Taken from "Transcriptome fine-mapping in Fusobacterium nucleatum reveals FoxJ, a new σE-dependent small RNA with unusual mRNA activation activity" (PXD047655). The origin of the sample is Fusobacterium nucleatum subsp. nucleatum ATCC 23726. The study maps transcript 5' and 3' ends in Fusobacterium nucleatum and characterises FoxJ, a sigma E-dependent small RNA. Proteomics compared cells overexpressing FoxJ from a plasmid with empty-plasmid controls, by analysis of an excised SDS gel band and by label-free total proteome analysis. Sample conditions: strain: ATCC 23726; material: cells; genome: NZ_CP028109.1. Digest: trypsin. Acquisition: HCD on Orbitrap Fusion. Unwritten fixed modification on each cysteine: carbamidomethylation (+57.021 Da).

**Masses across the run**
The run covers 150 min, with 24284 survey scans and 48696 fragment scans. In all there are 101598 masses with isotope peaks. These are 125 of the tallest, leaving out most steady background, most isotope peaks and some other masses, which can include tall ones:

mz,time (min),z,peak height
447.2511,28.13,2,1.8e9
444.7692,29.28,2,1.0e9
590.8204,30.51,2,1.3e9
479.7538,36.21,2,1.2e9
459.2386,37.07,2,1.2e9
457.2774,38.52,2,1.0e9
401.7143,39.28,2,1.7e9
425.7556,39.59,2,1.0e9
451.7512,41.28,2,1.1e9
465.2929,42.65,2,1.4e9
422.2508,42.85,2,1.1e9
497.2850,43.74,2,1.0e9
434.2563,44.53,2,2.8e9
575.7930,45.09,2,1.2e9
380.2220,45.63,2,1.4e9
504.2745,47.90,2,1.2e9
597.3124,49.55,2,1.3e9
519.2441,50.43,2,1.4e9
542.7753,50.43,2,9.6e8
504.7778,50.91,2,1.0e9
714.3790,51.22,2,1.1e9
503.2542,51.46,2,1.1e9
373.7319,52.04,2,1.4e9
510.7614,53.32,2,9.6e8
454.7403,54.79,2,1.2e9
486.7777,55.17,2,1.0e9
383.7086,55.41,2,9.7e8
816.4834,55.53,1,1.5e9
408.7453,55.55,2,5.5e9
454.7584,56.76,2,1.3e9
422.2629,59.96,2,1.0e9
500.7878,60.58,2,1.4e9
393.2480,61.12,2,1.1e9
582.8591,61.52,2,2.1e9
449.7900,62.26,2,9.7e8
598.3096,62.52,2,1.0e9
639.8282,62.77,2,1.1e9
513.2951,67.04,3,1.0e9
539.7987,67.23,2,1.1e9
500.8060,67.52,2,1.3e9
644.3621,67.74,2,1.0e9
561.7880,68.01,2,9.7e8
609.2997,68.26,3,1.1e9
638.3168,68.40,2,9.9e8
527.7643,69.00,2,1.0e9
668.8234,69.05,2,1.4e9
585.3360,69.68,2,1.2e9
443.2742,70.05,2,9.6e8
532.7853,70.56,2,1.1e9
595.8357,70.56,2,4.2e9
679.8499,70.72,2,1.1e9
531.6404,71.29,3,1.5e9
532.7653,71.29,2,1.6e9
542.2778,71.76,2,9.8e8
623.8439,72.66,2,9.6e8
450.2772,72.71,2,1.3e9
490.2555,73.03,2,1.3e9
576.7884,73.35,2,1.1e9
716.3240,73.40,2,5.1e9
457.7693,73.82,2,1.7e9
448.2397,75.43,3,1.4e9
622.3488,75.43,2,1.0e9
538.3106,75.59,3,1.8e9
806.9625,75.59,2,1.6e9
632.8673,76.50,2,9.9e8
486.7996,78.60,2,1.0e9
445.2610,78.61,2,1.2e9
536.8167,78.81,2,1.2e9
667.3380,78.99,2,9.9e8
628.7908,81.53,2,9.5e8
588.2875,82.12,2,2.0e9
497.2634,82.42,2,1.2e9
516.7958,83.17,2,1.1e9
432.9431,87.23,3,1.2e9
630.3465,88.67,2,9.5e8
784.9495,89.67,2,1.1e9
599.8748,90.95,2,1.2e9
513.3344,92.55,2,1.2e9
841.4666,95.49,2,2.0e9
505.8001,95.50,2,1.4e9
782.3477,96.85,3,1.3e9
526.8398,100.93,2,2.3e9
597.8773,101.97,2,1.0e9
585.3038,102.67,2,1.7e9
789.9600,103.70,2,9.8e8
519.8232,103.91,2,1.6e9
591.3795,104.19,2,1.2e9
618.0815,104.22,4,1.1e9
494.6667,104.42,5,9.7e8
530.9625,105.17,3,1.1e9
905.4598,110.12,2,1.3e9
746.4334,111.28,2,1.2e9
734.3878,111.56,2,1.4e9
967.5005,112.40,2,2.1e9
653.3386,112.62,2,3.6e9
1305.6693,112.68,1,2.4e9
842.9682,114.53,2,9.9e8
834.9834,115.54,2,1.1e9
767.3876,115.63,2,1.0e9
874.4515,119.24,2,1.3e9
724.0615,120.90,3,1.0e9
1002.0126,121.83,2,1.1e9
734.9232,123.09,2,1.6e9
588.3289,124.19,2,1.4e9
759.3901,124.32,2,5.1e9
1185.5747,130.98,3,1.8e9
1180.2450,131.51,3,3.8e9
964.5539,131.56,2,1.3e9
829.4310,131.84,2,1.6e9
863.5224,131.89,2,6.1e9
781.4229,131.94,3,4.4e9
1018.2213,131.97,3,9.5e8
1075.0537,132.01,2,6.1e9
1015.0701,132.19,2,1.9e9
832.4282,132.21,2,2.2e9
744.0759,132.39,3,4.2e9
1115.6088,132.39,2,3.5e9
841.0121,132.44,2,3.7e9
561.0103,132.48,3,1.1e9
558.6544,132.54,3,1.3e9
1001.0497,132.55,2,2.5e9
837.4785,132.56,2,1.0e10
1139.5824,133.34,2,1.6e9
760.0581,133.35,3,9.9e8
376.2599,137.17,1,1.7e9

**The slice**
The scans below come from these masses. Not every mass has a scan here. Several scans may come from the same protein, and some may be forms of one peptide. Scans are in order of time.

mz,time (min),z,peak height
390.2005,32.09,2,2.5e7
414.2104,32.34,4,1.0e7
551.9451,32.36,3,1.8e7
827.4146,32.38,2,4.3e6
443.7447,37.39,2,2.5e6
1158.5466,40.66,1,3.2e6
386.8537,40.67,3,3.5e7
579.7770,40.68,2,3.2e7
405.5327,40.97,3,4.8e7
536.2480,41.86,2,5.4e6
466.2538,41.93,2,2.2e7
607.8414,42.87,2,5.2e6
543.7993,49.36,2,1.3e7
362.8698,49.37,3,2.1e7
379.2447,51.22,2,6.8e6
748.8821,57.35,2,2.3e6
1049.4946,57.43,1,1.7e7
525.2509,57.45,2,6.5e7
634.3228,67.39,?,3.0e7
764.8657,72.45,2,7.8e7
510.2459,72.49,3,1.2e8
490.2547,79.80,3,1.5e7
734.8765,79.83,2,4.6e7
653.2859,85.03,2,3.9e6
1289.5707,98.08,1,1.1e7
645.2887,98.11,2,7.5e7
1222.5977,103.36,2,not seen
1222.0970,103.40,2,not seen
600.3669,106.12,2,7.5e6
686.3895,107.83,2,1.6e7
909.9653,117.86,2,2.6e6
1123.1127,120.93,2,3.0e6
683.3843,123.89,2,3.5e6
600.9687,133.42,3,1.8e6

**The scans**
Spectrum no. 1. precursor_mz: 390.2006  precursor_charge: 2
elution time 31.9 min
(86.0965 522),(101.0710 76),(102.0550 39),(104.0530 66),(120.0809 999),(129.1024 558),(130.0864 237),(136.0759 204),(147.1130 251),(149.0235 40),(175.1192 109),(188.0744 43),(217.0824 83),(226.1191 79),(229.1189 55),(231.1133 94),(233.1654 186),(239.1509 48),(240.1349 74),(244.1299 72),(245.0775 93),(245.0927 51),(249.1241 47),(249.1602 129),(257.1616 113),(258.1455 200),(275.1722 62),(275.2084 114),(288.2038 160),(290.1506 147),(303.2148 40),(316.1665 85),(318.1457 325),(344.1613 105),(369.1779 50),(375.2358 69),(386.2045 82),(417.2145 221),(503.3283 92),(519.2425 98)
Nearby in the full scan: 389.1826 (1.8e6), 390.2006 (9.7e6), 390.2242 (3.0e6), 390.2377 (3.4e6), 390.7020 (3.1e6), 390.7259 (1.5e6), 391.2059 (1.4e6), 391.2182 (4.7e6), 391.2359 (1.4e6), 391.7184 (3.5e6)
First choice: FLEEGGK (80%); else none of these (20%)
Source protein: B box-type domain-containing protein (PSR69_00960, A0AAX3MDC7), if the peptide is right
Peak labels: 147.1130 (y1), 519.2425 (b4), 129.1024 (y1-H2O), 130.0864 (y1-NH3), 244.1299 (y3-NH3), 233.1654 (a2), 86.0965 (immonium L/I), 102.0550 (immonium E), 120.0809 (immonium F)

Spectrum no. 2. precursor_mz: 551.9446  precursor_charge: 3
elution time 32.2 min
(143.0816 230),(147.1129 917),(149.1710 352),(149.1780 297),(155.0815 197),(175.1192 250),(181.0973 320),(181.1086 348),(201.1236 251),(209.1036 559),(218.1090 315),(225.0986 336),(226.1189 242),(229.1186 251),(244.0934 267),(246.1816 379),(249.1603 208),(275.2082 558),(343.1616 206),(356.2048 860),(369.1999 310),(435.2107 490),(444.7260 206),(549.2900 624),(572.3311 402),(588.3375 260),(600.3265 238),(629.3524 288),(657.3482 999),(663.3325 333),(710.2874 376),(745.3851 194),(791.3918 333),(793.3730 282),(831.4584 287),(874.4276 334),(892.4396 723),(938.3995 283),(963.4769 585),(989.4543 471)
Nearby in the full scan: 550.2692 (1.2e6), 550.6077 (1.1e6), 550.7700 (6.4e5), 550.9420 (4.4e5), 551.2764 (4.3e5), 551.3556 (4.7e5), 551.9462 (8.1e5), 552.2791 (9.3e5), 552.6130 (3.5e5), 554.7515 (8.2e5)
First choice: AASHNDNLDKNEVVK (99%)
Source protein: ADP-L-glycero-D-manno-heptose-6-epimerase (hldD, Q8RIA5)
Peak labels: 147.1129 (y1), 246.1816 (y2), 588.3375 (y5), 831.4584 (y7), 143.0816 (b2), 710.2874 (b7), 938.3995 (b9)

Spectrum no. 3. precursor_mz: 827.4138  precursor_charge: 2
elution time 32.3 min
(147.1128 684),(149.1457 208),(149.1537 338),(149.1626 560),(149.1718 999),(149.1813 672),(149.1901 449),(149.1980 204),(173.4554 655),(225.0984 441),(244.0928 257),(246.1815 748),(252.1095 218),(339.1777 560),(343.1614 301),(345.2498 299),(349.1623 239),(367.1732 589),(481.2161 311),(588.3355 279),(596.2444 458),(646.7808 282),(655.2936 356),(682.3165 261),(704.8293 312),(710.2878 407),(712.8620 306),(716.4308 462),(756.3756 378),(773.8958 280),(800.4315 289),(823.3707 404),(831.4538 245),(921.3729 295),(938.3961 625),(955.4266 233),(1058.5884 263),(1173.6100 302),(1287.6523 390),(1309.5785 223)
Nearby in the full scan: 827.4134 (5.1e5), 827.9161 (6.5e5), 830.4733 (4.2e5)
Same neutral mass as scan 2, at another charge and at about the same time. Shared peaks include that scan's b7, b9, y1, y2, y5 and y7.
First choice: AASHNDNLDKNEVVK (99%)
Source protein: ADP-L-glycero-D-manno-heptose-6-epimerase (hldD, Q8RIA5)
Peak labels: 147.1128 (y1), 246.1815 (y2), 345.2498 (y3), 588.3355 (y5), 716.4308 (y6), 831.4538 (y7), 1058.5884 (y9), 1173.6100 (y10), 1287.6523 (y11), 712.8620 (y12++), 756.3756 (y13++), 367.1732 (b4), 481.2161 (b5), 596.2444 (b6), 710.2878 (b7), 823.3707 (b8), 938.3961 (b9), 1309.5785 (b12), 655.2936 (b12++), 704.8293 (b13++), 349.1623 (b4-H2O), 921.3729 (b9-NH3), 646.7808 (b12-NH3++), 339.1777 (a4), 225.0984 (SH internal), 244.0928 (NE internal), 252.1095 (HN internal), 343.1614 (DNL internal)

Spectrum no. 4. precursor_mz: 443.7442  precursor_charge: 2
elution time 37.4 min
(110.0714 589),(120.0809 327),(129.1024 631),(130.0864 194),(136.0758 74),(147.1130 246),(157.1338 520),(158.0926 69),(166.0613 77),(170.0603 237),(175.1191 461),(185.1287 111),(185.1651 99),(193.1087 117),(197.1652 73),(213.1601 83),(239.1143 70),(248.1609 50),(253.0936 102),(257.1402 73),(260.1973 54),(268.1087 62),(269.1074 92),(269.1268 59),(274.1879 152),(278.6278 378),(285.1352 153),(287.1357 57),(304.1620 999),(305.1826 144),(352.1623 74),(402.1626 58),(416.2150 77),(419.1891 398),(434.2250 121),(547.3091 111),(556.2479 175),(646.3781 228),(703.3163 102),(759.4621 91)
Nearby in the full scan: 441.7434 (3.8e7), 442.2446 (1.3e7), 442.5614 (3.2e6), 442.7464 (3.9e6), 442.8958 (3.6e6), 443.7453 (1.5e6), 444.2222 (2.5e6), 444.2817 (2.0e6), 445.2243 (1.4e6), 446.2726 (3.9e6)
First choice: HMGVTTLK (90%)
Source protein: Bacterial RNA polymerase, alpha chain domain protein (HMPREF0397_1792, D5RF07)
Peak labels: 147.1130 (y1), 260.1973 (y2), 269.1074 (b2), 129.1024 (y1-H2O), 130.0864 (y1-NH3), 110.0714 (immonium H)
Probable co-eluting peptide: KLVIEGTK [z=2] - 248.1609 (y2), 305.1826 (y3), 434.2250 (y4), 547.3091 (y5), 646.3781 (y6), 759.4621 (y7)

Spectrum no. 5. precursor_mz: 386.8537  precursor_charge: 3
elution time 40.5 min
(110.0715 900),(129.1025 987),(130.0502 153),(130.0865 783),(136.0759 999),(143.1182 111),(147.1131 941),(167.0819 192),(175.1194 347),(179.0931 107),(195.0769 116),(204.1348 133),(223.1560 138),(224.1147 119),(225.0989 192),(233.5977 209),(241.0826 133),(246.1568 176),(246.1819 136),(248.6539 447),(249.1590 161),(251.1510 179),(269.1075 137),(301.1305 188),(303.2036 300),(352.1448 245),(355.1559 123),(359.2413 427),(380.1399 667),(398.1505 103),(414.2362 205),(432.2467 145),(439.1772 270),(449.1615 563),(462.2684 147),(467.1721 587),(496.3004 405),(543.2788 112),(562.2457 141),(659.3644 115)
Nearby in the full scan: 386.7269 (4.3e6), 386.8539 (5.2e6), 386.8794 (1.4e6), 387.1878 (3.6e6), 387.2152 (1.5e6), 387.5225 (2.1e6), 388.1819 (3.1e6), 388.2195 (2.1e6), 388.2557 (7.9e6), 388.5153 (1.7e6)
First choice: EMHSLEEGVK (99%)
Source protein: ADP-L-glycero-D-manno-heptose-6-epimerase (hldD, Q8RIA5)
Peak labels: 147.1131 (y1), 246.1819 (y2), 303.2036 (y3), 432.2467 (y4), 398.1505 (b3), 129.1025 (y1-H2O), 130.0865 (y1-NH3), 414.2362 (y4-H2O), 543.2788 (y5-H2O), 380.1399 (b3-H2O), 467.1721 (b4-H2O), 355.1559 (b6-H2O++), 110.0715 (immonium H)

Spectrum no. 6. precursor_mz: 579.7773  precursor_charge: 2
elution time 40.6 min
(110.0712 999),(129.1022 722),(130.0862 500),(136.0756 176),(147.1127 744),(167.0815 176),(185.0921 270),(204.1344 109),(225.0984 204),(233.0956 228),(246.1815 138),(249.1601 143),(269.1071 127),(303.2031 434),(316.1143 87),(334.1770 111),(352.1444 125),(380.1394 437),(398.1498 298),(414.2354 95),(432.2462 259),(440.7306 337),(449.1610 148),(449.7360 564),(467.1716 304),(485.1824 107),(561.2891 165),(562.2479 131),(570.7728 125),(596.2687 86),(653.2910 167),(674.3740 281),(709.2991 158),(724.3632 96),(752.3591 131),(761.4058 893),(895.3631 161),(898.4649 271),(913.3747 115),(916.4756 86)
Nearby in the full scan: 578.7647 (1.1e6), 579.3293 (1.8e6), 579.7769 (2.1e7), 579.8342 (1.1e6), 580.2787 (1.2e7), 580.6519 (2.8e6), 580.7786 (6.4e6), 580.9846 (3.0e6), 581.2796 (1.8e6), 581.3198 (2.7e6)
The same neutral mass as scan 5, in a different charge state and at about the same time. Shared peaks include scan 5's b3, y1, y2, y3 and y4.
First choice: EMHSLEEGVK (99%)
Source protein: ADP-L-glycero-D-manno-heptose-6-epimerase (hldD, Q8RIA5)
Peak labels: 147.1127 (y1), 246.1815 (y2), 303.2031 (y3), 432.2462 (y4), 561.2891 (y5), 674.3740 (y6), 761.4058 (y7), 898.4649 (y8), 449.7360 (y8++), 398.1498 (b3), 485.1824 (b4), 913.3747 (b8), 129.1022 (y1-H2O), 130.0862 (y1-NH3), 414.2354 (y4-H2O), 440.7306 (y8-H2O++), 380.1394 (b3-H2O), 467.1716 (b4-H2O), 709.2991 (b6-H2O), 895.3631 (b8-H2O), 233.0956 (a2), 570.7728 (p-H2O++), 225.0984 (HS internal), 269.1071 (MH internal), 316.1143 (EEG internal), 110.0712 (immonium H)

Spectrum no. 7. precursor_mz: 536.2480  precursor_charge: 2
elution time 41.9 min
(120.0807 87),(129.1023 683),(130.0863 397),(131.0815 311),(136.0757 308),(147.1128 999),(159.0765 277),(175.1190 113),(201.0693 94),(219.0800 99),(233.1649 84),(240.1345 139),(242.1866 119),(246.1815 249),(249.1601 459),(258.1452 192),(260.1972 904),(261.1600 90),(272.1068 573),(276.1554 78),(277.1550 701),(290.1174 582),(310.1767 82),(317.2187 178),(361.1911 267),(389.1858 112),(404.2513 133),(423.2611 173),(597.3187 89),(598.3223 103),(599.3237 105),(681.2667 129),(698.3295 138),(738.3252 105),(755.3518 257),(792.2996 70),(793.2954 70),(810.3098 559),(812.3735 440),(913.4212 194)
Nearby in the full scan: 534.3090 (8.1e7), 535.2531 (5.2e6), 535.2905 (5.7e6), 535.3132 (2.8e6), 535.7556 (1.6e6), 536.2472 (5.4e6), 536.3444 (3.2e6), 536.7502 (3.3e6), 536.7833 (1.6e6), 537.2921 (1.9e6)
First choice: SATGGYSCIR (99%)
Source protein: glutamate formimidoyltransferase (ftcD, D5RDB8)
Peak labels: 175.1190 (y1), 698.3295 (y5), 755.3518 (y6), 812.3735 (y7), 913.4212 (y8), 159.0765 (b2), 738.3252 (y6-NH3), 131.0815 (a2), 136.0757 (immonium Y)

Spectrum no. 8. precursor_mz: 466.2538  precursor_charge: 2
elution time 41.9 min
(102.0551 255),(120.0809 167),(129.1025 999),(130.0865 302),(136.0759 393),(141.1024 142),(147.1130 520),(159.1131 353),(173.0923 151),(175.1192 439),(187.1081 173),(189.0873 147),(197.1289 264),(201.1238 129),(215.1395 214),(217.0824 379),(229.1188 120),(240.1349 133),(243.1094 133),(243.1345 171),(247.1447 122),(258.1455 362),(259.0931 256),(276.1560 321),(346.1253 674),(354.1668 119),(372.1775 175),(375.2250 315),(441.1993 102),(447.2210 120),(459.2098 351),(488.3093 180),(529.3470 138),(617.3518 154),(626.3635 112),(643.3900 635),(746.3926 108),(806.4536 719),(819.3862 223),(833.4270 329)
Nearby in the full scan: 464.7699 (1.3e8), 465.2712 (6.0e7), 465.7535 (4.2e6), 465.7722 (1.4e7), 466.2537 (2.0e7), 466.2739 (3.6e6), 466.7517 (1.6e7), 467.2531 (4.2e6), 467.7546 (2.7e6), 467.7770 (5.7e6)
First choice: none found

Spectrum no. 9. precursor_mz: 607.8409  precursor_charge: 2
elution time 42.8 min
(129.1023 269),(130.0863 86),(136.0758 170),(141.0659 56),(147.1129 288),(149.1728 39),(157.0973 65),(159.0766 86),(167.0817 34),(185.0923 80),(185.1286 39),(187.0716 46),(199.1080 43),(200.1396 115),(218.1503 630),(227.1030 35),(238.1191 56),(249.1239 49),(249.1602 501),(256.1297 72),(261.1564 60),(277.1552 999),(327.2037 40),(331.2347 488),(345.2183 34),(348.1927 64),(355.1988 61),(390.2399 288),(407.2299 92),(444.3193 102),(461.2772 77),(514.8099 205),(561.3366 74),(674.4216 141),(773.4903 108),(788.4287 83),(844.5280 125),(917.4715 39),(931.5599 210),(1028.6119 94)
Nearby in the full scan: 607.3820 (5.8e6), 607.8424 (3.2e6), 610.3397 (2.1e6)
First choice: GEPSAVLNATKK (99%)
Source protein: glutamate formimidoyltransferase (ftcD, D5RDB8)
Peak labels: 147.1129 (y1), 561.3366 (y5), 674.4216 (y6), 773.4903 (y7), 844.5280 (y8), 931.5599 (y9), 1028.6119 (y10), 514.8099 (y10++), 187.0716 (b2), 129.1023 (y1-H2O), 130.0863 (y1-NH3), 159.0766 (a2), 256.1297 (a3), 327.2037 (VLN internal), 355.1988 (PSAV internal)

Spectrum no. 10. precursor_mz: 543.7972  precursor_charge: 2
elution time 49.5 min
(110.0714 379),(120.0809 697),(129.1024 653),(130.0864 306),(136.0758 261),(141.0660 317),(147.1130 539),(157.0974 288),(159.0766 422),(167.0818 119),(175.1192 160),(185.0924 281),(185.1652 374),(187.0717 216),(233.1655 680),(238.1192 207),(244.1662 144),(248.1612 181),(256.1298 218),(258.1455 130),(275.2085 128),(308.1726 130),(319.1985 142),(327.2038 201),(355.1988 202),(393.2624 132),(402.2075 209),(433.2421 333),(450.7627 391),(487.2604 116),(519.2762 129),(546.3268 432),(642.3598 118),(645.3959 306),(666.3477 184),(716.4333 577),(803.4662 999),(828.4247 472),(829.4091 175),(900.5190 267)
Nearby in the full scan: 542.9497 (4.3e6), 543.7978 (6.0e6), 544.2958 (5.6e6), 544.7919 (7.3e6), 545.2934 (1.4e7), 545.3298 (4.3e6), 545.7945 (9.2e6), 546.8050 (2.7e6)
Against scan 9, this peptide measures about 128.09 Da lighter. Shared peaks include scan 9's b2 and y1. Moved by the same mass: that scan's y5 to 433.2421 (y4 here), y6 to 546.3268 (y5 here), y7 to 645.3959 (y6 here), y8 to 716.4333 (y7 here), y9 to 803.4662 (y8 here).
First choice: GEPSAVLNATK (90%)
Source protein: glutamate formimidoyltransferase (ftcD, D5RDB8)
Peak labels: 147.1130 (y1), 248.1612 (y2), 319.1985 (y3), 433.2421 (y4), 546.3268 (y5), 645.3959 (y6), 716.4333 (y7), 803.4662 (y8), 900.5190 (y9), 450.7627 (y9++), 187.0717 (b2), 129.1024 (y1-H2O), 130.0864 (y1-NH3), 159.0766 (a2), 256.1298 (a3), 157.0974 (PS-CO internal), 167.0818 (PS-H2O internal), 185.0924 (PS internal), 258.1455 (SAV internal), 327.2038 (VLN internal), 355.1988 (PSAV internal)

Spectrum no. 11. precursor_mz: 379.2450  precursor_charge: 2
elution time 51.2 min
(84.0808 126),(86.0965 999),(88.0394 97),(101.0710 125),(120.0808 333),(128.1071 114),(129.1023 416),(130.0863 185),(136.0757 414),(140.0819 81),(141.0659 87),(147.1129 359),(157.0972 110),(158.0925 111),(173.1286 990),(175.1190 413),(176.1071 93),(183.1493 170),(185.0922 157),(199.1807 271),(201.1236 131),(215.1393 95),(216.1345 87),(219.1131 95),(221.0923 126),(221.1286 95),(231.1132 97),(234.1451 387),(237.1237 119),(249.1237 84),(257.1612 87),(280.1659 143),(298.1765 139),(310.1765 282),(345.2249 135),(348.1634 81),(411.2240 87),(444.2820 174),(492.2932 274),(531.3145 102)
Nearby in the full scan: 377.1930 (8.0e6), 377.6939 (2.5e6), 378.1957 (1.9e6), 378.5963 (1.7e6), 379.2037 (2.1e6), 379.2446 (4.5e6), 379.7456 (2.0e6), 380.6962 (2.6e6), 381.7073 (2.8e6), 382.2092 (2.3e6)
First choice: ILSPISK (35%); else LLSPISK (35%); else none of these (30%)
Source protein: Bacterial RNA polymerase, alpha chain domain protein (HMPREF0397_1792, D5RF07), if the peptide is right
Peak labels (best match): 147.1129 (y1), 234.1451 (y2), 444.2820 (y4), 531.3145 (y5), 129.1023 (y1-H2O), 130.0863 (y1-NH3), 216.1345 (y2-H2O), 199.1807 (a2), 280.1659 (LSP-H2O internal), 298.1765 (LSP internal), 84.0808 (immonium K-NH3), 86.0965 (immonium L/I)

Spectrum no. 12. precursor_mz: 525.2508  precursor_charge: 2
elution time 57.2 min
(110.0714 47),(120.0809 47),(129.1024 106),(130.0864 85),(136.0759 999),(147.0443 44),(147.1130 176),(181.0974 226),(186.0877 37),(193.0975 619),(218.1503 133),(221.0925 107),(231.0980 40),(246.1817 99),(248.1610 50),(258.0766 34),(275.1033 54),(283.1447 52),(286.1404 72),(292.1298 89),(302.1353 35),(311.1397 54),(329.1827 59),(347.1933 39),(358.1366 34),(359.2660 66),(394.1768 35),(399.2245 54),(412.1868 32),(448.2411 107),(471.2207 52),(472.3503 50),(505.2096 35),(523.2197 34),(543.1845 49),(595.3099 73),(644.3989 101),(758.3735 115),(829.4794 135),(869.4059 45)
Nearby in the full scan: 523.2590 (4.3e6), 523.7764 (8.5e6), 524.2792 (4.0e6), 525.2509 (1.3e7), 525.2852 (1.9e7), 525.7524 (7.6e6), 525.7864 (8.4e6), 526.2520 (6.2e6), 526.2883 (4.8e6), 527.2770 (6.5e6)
First choice: YQYFTEAK (99%)
Source protein: ADP-L-glycero-D-manno-heptose-6-epimerase (hldD, Q8RIA5)
Peak labels: 147.1130 (y1), 218.1503 (y2), 347.1933 (y3), 448.2411 (y4), 595.3099 (y5), 758.3735 (y6), 292.1298 (b2), 129.1024 (y1-H2O), 130.0864 (y1-NH3), 329.1827 (y3-H2O), 869.4059 (y7-NH3), 275.1033 (b2-NH3), 231.0980 (TE internal), 283.1447 (YF-CO internal), 302.1353 (TEA internal), 311.1397 (YF internal), 394.1768 (YFT-H2O internal), 412.1868 (YFT internal), 120.0809 (immonium F), 136.0759 (immonium Y)
Probable co-eluting peptide: GYGQGDIIVK [z=2] - 221.0925 (b2), 246.1817 (y2), 359.2660 (y3), 472.3503 (y4), 644.3989 (y6), 829.4794 (y8)

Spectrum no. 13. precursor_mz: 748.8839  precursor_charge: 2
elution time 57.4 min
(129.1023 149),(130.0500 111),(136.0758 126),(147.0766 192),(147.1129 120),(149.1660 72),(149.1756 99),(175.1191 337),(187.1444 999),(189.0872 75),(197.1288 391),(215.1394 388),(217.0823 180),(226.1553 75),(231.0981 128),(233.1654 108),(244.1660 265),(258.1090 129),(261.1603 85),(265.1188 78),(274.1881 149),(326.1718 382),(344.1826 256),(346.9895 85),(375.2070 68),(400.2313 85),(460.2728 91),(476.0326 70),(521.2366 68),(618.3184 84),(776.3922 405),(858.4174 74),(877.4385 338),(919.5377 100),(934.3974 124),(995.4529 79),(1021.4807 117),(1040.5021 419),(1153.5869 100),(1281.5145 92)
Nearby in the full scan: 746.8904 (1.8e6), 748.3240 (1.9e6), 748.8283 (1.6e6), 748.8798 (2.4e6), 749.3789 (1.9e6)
First choice: TIEYLCETNIIK (85%); else none of these (15%)
Source protein: Bacterial RNA polymerase, alpha chain domain protein (HMPREF0397_1792, D5RF07)
Peak labels: 147.1129 (y1), 877.4385 (y7), 1153.5869 (y9), 215.1394 (b2), 344.1826 (b3), 129.1023 (y1-H2O), 197.1288 (b2-H2O), 326.1718 (b3-H2O), 187.1444 (a2), 231.0981 (ET internal), 136.0758 (immonium Y)

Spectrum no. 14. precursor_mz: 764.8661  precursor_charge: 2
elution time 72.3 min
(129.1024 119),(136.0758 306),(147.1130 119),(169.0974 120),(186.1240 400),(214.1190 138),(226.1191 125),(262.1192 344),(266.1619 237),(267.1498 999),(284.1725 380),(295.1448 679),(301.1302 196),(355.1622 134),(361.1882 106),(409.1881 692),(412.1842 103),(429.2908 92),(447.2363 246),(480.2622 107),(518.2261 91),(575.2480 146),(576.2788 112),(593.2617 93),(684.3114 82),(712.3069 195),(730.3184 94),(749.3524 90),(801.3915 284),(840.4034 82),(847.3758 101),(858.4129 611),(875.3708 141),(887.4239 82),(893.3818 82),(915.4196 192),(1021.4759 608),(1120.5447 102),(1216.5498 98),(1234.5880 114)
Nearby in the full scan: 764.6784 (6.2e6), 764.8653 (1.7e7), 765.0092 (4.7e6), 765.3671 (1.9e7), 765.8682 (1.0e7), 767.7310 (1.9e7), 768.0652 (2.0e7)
First choice: FFNVYGPQEYHK (99%)
Source protein: ADP-L-glycero-D-manno-heptose-6-epimerase (hldD, Q8RIA5)
Peak labels: 147.1130 (y1), 284.1725 (y2), 447.2363 (y3), 576.2788 (y4), 801.3915 (y6), 858.4129 (y7), 1021.4759 (y8), 1120.5447 (y9), 1234.5880 (y10), 295.1448 (b2), 409.1881 (b3), 129.1024 (y1-H2O), 266.1619 (y2-H2O), 840.4034 (y7-H2O), 267.1498 (a2), 186.1240 (NV-CO internal), 214.1190 (NV internal), 226.1191 (PQ internal), 262.1192 (FN internal), 301.1302 (YH internal), 355.1622 (PQE internal), 361.1882 (FNV internal), 412.1842 (GPQE internal), 518.2261 (PQEY internal), 136.0758 (immonium Y)
Probable co-eluting peptide: SVAREENEVSDYYGVMGEEK [z=3] - 593.2617 (y5), 749.3524 (y7), 915.4196 (b8), 1216.5498 (b11)

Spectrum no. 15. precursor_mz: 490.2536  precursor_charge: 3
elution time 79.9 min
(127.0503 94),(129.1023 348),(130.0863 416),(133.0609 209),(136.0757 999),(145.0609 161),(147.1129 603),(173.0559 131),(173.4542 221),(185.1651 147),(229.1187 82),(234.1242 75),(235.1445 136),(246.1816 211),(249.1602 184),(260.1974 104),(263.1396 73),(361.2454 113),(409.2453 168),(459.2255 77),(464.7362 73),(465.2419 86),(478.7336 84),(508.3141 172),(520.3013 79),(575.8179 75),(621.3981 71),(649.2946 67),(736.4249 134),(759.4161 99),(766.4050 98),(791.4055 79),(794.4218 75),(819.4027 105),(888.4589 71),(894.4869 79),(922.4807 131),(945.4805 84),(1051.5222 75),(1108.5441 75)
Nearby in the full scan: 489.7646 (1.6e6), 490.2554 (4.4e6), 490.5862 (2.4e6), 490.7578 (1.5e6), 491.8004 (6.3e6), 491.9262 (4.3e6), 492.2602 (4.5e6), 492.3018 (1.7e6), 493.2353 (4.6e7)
First choice: DGEQLRDFVYVK (99%)
Source protein: ADP-L-glycero-D-manno-heptose-6-epimerase (hldD, Q8RIA5)
Peak labels: 147.1129 (y1), 246.1816 (y2), 409.2453 (y3), 508.3141 (y4), 520.3013 (y8++), 173.0559 (b2), 129.1023 (y1-H2O), 130.0863 (y1-NH3), 575.8179 (y9-NH3++), 145.0609 (a2), 235.1445 (VY-CO internal), 263.1396 (VY internal), 136.0757 (immonium Y)

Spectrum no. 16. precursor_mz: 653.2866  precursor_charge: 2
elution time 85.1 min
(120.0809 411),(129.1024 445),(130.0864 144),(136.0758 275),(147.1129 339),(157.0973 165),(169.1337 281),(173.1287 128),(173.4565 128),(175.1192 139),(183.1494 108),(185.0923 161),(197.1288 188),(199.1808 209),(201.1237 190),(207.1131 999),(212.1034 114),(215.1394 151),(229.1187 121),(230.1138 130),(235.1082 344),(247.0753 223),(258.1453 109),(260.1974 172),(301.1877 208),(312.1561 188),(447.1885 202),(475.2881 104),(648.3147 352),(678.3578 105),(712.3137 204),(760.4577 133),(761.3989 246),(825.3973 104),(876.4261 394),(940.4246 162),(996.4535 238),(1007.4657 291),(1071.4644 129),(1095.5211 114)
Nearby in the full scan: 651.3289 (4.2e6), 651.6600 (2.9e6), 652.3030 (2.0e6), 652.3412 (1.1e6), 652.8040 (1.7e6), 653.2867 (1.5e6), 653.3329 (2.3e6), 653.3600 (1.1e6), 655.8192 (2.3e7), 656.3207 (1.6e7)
First choice: SFMDLSM[Oxidation]ATMR (55%); else SFMDLSMATM[Oxidation]R (40%)
Source protein: ADP-L-glycero-D-manno-heptose-6-epimerase (hldD, Q8RIA5)
Peak labels (best match): 175.1192 (y1), 712.3137 (y6), 825.3973 (y7), 940.4246 (y8), 1071.4644 (y9), 235.1082 (b2), 648.3147 (y6-CH4SO), 761.3989 (y7-CH4SO), 876.4261 (y8-CH4SO), 1007.4657 (y9-CH4SO), 207.1131 (a2), 447.1885 (MDLS internal), 120.0809 (immonium F)

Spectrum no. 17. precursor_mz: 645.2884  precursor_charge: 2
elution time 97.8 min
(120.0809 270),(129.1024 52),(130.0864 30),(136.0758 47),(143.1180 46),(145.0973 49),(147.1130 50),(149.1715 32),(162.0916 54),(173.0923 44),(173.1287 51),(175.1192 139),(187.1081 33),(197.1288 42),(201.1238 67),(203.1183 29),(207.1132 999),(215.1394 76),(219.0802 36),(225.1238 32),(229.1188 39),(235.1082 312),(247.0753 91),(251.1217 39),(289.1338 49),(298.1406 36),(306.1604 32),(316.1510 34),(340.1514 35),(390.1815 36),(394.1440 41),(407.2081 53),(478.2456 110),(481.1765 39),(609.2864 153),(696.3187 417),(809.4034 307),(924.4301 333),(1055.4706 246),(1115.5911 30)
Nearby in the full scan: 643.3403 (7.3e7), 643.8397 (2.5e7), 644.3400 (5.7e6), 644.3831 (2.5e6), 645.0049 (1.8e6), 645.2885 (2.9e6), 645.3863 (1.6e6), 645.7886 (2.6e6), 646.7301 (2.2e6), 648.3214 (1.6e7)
First choice: SFMDLSMATMR (99%)
Source protein: ADP-L-glycero-D-manno-heptose-6-epimerase (hldD, Q8RIA5)
Peak labels: 175.1192 (y1), 306.1604 (y2), 407.2081 (y3), 478.2456 (y4), 609.2864 (y5), 696.3187 (y6), 809.4034 (y7), 924.4301 (y8), 1055.4706 (y9), 235.1082 (b2), 481.1765 (b4), 289.1338 (y2-NH3), 390.1815 (y3-NH3), 340.1514 (y6-NH3++), 207.1132 (a2), 145.0973 (AT-CO internal), 173.0923 (AT internal), 173.1287 (LS-CO internal), 201.1238 (LS internal), 219.0802 (SM internal), 229.1188 (DL internal), 247.0753 (MD internal), 298.1406 (DLS-H2O internal), 316.1510 (DLS internal), 394.1440 (FMD internal), 120.0809 (immonium F)

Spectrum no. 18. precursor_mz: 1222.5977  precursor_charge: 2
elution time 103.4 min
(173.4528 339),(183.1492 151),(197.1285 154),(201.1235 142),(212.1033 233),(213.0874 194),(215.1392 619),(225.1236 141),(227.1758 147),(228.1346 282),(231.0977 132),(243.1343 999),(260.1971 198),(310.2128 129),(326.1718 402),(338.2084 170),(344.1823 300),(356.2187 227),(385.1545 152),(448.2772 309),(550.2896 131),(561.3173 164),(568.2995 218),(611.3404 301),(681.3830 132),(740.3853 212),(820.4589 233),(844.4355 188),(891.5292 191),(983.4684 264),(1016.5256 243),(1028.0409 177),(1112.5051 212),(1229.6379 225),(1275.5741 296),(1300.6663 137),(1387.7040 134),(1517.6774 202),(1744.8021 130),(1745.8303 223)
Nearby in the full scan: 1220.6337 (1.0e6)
First choice: ELLETLNLNQYENEEYSTLK isolated at M+1 (99%)
Source protein: Bacterial RNA polymerase, alpha chain domain protein (HMPREF0397_1792, D5RF07)
Peak labels: 260.1971 (y2), 448.2772 (y4), 611.3404 (y5), 740.3853 (y6), 983.4684 (y8), 1112.5051 (y9), 1275.5741 (y10), 1517.6774 (y12), 1744.8021 (y14), 243.1343 (b2), 356.2187 (b3), 225.1236 (b2-H2O), 338.2084 (b3-H2O), 568.2995 (b5-H2O), 681.3830 (b6-H2O), 215.1392 (a2), 213.0874 (ET-H2O internal), 227.1758 (LL internal), 228.1346 (LN internal), 231.0977 (ET internal), 326.1718 (LET-H2O internal), 344.1823 (LET internal)

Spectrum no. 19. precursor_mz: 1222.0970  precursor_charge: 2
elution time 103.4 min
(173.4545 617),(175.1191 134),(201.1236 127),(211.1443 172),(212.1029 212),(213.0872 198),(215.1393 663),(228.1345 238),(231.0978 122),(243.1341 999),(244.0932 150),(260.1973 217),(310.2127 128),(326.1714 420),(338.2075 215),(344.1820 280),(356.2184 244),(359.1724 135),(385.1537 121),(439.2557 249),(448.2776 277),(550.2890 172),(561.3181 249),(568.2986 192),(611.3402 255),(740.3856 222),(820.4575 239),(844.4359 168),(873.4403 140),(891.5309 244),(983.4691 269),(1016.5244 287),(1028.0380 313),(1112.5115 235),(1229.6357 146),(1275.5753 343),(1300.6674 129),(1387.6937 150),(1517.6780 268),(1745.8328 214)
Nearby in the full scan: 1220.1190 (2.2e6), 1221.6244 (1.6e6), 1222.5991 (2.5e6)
First choice: ELLETLNLNQYENEEYSTLK (99%)
Source protein: Bacterial RNA polymerase, alpha chain domain protein (HMPREF0397_1792, D5RF07)
Peak labels: 260.1973 (y2), 448.2776 (y4), 611.3402 (y5), 740.3856 (y6), 983.4691 (y8), 1112.5115 (y9), 1275.5753 (y10), 1517.6780 (y12), 243.1341 (b2), 356.2184 (b3), 338.2075 (b3-H2O), 568.2986 (b5-H2O), 215.1393 (a2), 213.0872 (ET-H2O internal), 228.1345 (LN internal), 231.0978 (ET internal), 244.0932 (EN internal), 326.1714 (LET-H2O internal), 344.1820 (LET internal)

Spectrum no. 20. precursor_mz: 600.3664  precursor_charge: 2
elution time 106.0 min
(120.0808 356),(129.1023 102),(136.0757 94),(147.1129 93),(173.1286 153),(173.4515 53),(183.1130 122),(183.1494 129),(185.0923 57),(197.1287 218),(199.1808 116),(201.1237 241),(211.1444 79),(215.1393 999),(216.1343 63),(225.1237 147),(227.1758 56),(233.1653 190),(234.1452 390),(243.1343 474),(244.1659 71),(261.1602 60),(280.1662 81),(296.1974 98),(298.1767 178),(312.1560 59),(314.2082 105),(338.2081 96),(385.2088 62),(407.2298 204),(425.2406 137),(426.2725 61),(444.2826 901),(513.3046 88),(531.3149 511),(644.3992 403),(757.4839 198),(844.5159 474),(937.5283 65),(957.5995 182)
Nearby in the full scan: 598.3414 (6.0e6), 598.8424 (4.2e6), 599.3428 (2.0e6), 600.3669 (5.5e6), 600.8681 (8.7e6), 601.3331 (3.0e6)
First choice: ELLSLLSPISK (99%)
Source protein: Bacterial RNA polymerase, alpha chain domain protein (HMPREF0397_1792, D5RF07)
Peak labels: 147.1129 (y1), 234.1452 (y2), 444.2826 (y4), 531.3149 (y5), 644.3992 (y6), 757.4839 (y7), 844.5159 (y8), 957.5995 (y9), 243.1343 (b2), 129.1023 (y1-H2O), 216.1343 (y2-H2O), 426.2725 (y4-H2O), 513.3046 (y5-H2O), 225.1237 (b2-H2O), 338.2081 (b3-H2O), 425.2406 (b4-H2O), 215.1393 (a2), 173.1286 (LS-CO internal), 183.1130 (LS-H2O internal), 183.1494 (PI-CO internal), 185.0923 (SP internal), 199.1808 (LL-CO internal), 201.1237 (LS internal), 211.1444 (PI internal), 227.1758 (LL internal), 280.1662 (LSP-H2O internal), 296.1974 (LLS-H2O internal), 298.1767 (LSP internal), 314.2082 (LLS internal), 385.2088 (SPIS internal)

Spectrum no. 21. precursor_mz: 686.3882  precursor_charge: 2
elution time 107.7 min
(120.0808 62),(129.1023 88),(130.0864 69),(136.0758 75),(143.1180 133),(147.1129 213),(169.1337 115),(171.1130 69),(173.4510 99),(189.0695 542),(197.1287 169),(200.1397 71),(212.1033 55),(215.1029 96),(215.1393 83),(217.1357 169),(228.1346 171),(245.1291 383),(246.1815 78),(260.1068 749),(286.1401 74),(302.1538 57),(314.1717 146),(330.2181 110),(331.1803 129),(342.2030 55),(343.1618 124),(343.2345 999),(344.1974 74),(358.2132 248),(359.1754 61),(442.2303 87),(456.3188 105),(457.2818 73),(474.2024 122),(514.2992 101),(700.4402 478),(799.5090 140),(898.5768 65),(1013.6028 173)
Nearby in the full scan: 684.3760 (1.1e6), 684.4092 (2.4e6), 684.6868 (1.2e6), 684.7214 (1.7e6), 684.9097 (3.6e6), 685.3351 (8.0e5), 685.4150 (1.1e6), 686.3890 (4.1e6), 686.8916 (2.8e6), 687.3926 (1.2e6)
First choice: MGAVDVVPFIPVK (99%)
Source protein: glutamate formimidoyltransferase (ftcD, D5RDB8)
Peak labels: 147.1129 (y1), 246.1815 (y2), 343.2345 (y3), 456.3188 (y4), 700.4402 (y6), 799.5090 (y7), 898.5768 (y8), 1013.6028 (y9), 189.0695 (b2), 260.1068 (b3), 359.1754 (b4), 474.2024 (b5), 129.1023 (y1-H2O), 130.0864 (y1-NH3), 331.1803 (a4), 143.1180 (AV-CO internal), 169.1337 (VP-CO internal), 171.1130 (AV internal), 197.1287 (VP internal), 215.1029 (VD internal), 217.1357 (PF-CO internal), 228.1346 (GAV internal), 245.1291 (PF internal), 286.1401 (AVD internal), 314.1717 (VDV internal), 343.1618 (GAVD internal), 344.1974 (VPF internal), 358.2132 (PFI internal), 457.2818 (VPFI internal), 120.0808 (immonium F)

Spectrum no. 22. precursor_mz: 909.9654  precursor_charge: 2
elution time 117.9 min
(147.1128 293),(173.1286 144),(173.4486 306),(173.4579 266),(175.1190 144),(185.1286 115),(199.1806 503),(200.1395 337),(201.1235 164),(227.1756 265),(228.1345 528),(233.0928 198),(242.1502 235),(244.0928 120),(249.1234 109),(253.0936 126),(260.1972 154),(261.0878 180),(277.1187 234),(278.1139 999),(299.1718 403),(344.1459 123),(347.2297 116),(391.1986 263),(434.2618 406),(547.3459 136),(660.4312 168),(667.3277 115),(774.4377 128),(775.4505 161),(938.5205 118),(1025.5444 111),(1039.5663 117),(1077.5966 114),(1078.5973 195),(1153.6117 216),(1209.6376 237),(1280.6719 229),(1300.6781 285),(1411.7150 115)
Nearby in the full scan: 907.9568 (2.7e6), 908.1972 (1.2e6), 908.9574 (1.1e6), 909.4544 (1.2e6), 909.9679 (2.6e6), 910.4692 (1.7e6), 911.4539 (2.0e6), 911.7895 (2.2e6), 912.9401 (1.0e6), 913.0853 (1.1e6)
First choice: YNLQFNTYDLISSIK (99%)
Source protein: Bacterial RNA polymerase, alpha chain domain protein (HMPREF0397_1792, D5RF07)
Peak labels: 147.1128 (y1), 260.1972 (y2), 347.2297 (y3), 434.2618 (y4), 547.3459 (y5), 660.4312 (y6), 775.4505 (y7), 938.5205 (y8), 1039.5663 (y9), 1153.6117 (y10), 1300.6781 (y11), 278.1139 (b2), 391.1986 (b3), 1411.7150 (y12-NH3), 261.0878 (b2-NH3), 173.1286 (IS-CO internal), 199.1806 (LI-CO internal), 200.1395 (NL-CO internal), 201.1235 (IS internal), 227.1756 (LI internal), 228.1345 (NL internal), 242.1502 (LQ internal)

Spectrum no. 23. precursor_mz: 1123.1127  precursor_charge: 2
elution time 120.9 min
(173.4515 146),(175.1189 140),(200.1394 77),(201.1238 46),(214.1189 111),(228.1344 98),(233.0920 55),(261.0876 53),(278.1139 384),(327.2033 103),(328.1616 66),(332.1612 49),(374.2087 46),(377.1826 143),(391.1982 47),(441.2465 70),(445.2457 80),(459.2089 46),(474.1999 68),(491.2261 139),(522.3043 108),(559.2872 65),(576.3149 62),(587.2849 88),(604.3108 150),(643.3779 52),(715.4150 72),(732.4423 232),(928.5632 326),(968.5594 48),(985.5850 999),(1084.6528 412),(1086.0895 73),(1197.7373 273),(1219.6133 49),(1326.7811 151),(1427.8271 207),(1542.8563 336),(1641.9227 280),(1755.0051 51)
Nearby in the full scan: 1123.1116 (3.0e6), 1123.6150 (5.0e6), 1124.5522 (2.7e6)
First choice: YNVNIVDTELVGPVPIYALR (99%)
Source protein: glutamate formimidoyltransferase (ftcD, D5RDB8)
Peak labels: 175.1189 (y1), 522.3043 (y4), 732.4423 (y6), 928.5632 (y8), 985.5850 (y9), 1084.6528 (y10), 1197.7373 (y11), 1326.7811 (y12), 1427.8271 (y13), 1542.8563 (y14), 1641.9227 (y15), 1755.0051 (y16), 278.1139 (b2), 377.1826 (b3), 491.2261 (b4), 604.3108 (b5), 715.4150 (y6-NH3), 968.5594 (y9-NH3), 261.0876 (b2-NH3), 474.1999 (b4-NH3), 587.2849 (b5-NH3), 576.3149 (a5), 200.1394 (NI-CO internal), 214.1189 (NV internal), 228.1344 (NI internal), 327.2033 (VNI internal), 328.1616 (NVN internal), 374.2087 (PIY internal), 441.2465 (NVNI internal), 445.2457 (PIYA internal), 459.2089 (DTEL internal)

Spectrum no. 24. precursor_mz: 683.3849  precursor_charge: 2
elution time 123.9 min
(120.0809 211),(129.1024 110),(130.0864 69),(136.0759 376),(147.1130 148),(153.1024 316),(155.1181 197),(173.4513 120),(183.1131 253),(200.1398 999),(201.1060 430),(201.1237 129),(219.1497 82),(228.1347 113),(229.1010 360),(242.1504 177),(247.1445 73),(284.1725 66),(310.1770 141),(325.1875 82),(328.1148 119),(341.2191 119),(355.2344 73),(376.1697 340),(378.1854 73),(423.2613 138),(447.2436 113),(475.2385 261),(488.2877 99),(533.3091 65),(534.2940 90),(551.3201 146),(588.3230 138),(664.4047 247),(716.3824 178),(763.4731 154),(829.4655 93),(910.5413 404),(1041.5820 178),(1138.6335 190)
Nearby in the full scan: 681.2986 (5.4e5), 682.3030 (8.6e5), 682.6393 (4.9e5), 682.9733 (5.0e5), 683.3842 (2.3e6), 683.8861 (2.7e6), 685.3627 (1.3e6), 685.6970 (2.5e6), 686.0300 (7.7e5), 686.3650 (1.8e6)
First choice: NLPMFVLQLYK (99%)
Source protein: Bacterial RNA polymerase, alpha chain domain protein (HMPREF0397_1792, D5RF07)
Peak labels: 147.1130 (y1), 310.1770 (y2), 423.2613 (y3), 551.3201 (y4), 664.4047 (y5), 763.4731 (y6), 910.5413 (y7), 1041.5820 (y8), 1138.6335 (y9), 228.1347 (b2), 325.1875 (b3), 129.1024 (y1-H2O), 130.0864 (y1-NH3), 533.3091 (y4-H2O), 534.2940 (y4-NH3), 200.1398 (a2), 201.1060 (PM-CO internal), 219.1497 (FV-CO internal), 229.1010 (PM internal), 242.1504 (LQ internal), 247.1445 (FV internal), 341.2191 (VLQ internal), 355.2344 (LQL internal), 376.1697 (PMF internal), 378.1854 (MFV internal), 475.2385 (PMFV internal), 488.2877 (FVLQ internal), 588.3230 (PMFVL internal), 716.3824 (PMFVLQ internal), 120.0809 (immonium F), 136.0759 (immonium Y)

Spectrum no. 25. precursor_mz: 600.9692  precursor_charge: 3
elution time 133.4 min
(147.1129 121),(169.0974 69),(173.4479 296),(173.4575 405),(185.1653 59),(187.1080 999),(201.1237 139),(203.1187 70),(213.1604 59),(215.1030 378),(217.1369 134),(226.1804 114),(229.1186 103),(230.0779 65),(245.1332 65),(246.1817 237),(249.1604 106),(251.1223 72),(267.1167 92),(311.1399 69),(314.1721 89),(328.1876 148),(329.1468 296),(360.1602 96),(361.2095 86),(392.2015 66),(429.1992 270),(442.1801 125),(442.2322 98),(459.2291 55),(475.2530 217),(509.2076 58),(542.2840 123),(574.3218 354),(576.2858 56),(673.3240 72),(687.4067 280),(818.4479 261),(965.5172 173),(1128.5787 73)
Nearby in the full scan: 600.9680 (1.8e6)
First choice: DVVDIMYFMLVNDVK (99%)
Source protein: ADP-L-glycero-D-manno-heptose-6-epimerase (hldD, Q8RIA5)
Peak labels: 147.1129 (y1), 246.1817 (y2), 361.2095 (y3), 475.2530 (y4), 574.3218 (y5), 687.4067 (y6), 818.4479 (y7), 965.5172 (y8), 1128.5787 (y9), 215.1030 (b2), 314.1721 (b3), 429.1992 (b4), 542.2840 (b5), 673.3240 (b6), 187.1080 (a2), 185.1653 (LV-CO internal), 201.1237 (DI-CO internal), 213.1604 (LV internal), 217.1369 (IM-CO internal), 229.1186 (DI internal), 230.0779 (ND internal), 245.1332 (IM internal), 311.1399 (YF internal), 328.1876 (VDI internal), 329.1468 (VND internal), 360.1602 (DIM internal), 392.2015 (FML internal), 442.1801 (MYF internal), 442.2322 (LVND internal), 459.2291 (VDIM internal)

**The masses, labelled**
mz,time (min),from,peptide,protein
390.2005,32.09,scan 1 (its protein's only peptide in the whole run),FLEEGGK (uncertain),"B box-type domain-containing protein (A0AAX3MDC7), if the peptide is right (rests on one peptide)"
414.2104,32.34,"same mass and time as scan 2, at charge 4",AASHNDNLDKNEVVK,hldD
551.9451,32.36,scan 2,AASHNDNLDKNEVVK,hldD
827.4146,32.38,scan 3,AASHNDNLDKNEVVK,hldD
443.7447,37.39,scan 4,HMGVTTLK,"Bacterial RNA polymerase, alpha chain domain protein (D5RF07)"
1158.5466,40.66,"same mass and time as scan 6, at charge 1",EMHSLEEGVK,hldD
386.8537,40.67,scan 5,EMHSLEEGVK,hldD
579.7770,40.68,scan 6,EMHSLEEGVK,hldD
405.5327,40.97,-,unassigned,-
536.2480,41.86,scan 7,SATGGYSCIR,ftcD
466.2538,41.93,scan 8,unassigned,-
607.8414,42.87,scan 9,GEPSAVLNATKK,ftcD
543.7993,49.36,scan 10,GEPSAVLNATK,ftcD
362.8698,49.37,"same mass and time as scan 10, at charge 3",GEPSAVLNATK,ftcD
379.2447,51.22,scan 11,ILSPISK (only a guess),"Bacterial RNA polymerase, alpha chain domain protein (D5RF07), if the peptide is right"
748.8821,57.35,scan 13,TIEYLCETNIIK,"Bacterial RNA polymerase, alpha chain domain protein (D5RF07)"
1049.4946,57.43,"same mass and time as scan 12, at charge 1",YQYFTEAK,hldD
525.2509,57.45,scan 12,YQYFTEAK,hldD
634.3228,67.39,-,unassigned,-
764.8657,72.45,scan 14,FFNVYGPQEYHK,hldD
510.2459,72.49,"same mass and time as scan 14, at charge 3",FFNVYGPQEYHK,hldD
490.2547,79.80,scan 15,DGEQLRDFVYVK,hldD
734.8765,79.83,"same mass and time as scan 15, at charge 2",DGEQLRDFVYVK,hldD
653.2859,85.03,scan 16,SFMDLSM[Oxidation]ATMR (site uncertain),hldD
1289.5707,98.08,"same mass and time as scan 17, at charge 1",SFMDLSMATMR,hldD
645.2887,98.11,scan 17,SFMDLSMATMR,hldD
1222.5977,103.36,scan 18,ELLETLNLNQYENEEYSTLK isolated at M+1,"Bacterial RNA polymerase, alpha chain domain protein (D5RF07)"
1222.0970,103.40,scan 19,ELLETLNLNQYENEEYSTLK,"Bacterial RNA polymerase, alpha chain domain protein (D5RF07)"
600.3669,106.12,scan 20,ELLSLLSPISK,"Bacterial RNA polymerase, alpha chain domain protein (D5RF07)"
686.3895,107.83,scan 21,MGAVDVVPFIPVK,ftcD
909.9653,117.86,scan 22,YNLQFNTYDLISSIK,"Bacterial RNA polymerase, alpha chain domain protein (D5RF07)"
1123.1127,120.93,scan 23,YNVNIVDTELVGPVPIYALR,ftcD
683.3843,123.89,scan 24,NLPMFVLQLYK,"Bacterial RNA polymerase, alpha chain domain protein (D5RF07)"
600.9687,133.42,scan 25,DVVDIMYFMLVNDVK,hldD

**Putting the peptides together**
- Scans 2, 3, 5, 6, 12, 14, 15, 16, 17 and 25: 7 peptides of ADP-L-glycero-D-manno-heptose-6-epimerase (hldD, Q8RIA5). These scans cover residues 171-182, 214-240, 253-278, 290-297 and 309-318 of its 332 residues.
- Scans 4, 13, 18, 19, 20, 22 and 24: 6 peptides of Bacterial RNA polymerase, alpha chain domain protein (HMPREF0397_1792, D5RF07). These scans cover residues 201-208, 339-350, 583-602, 659-669, 799-809 and 941-955 of its 979 residues. Scan 11 may belong here too.
- Scans 7, 9, 10, 21 and 23: 5 peptides of glutamate formimidoyltransferase (ftcD, D5RDB8). These scans cover residues 53-64, 85-97, 205-214 and 254-273 of its 293 residues.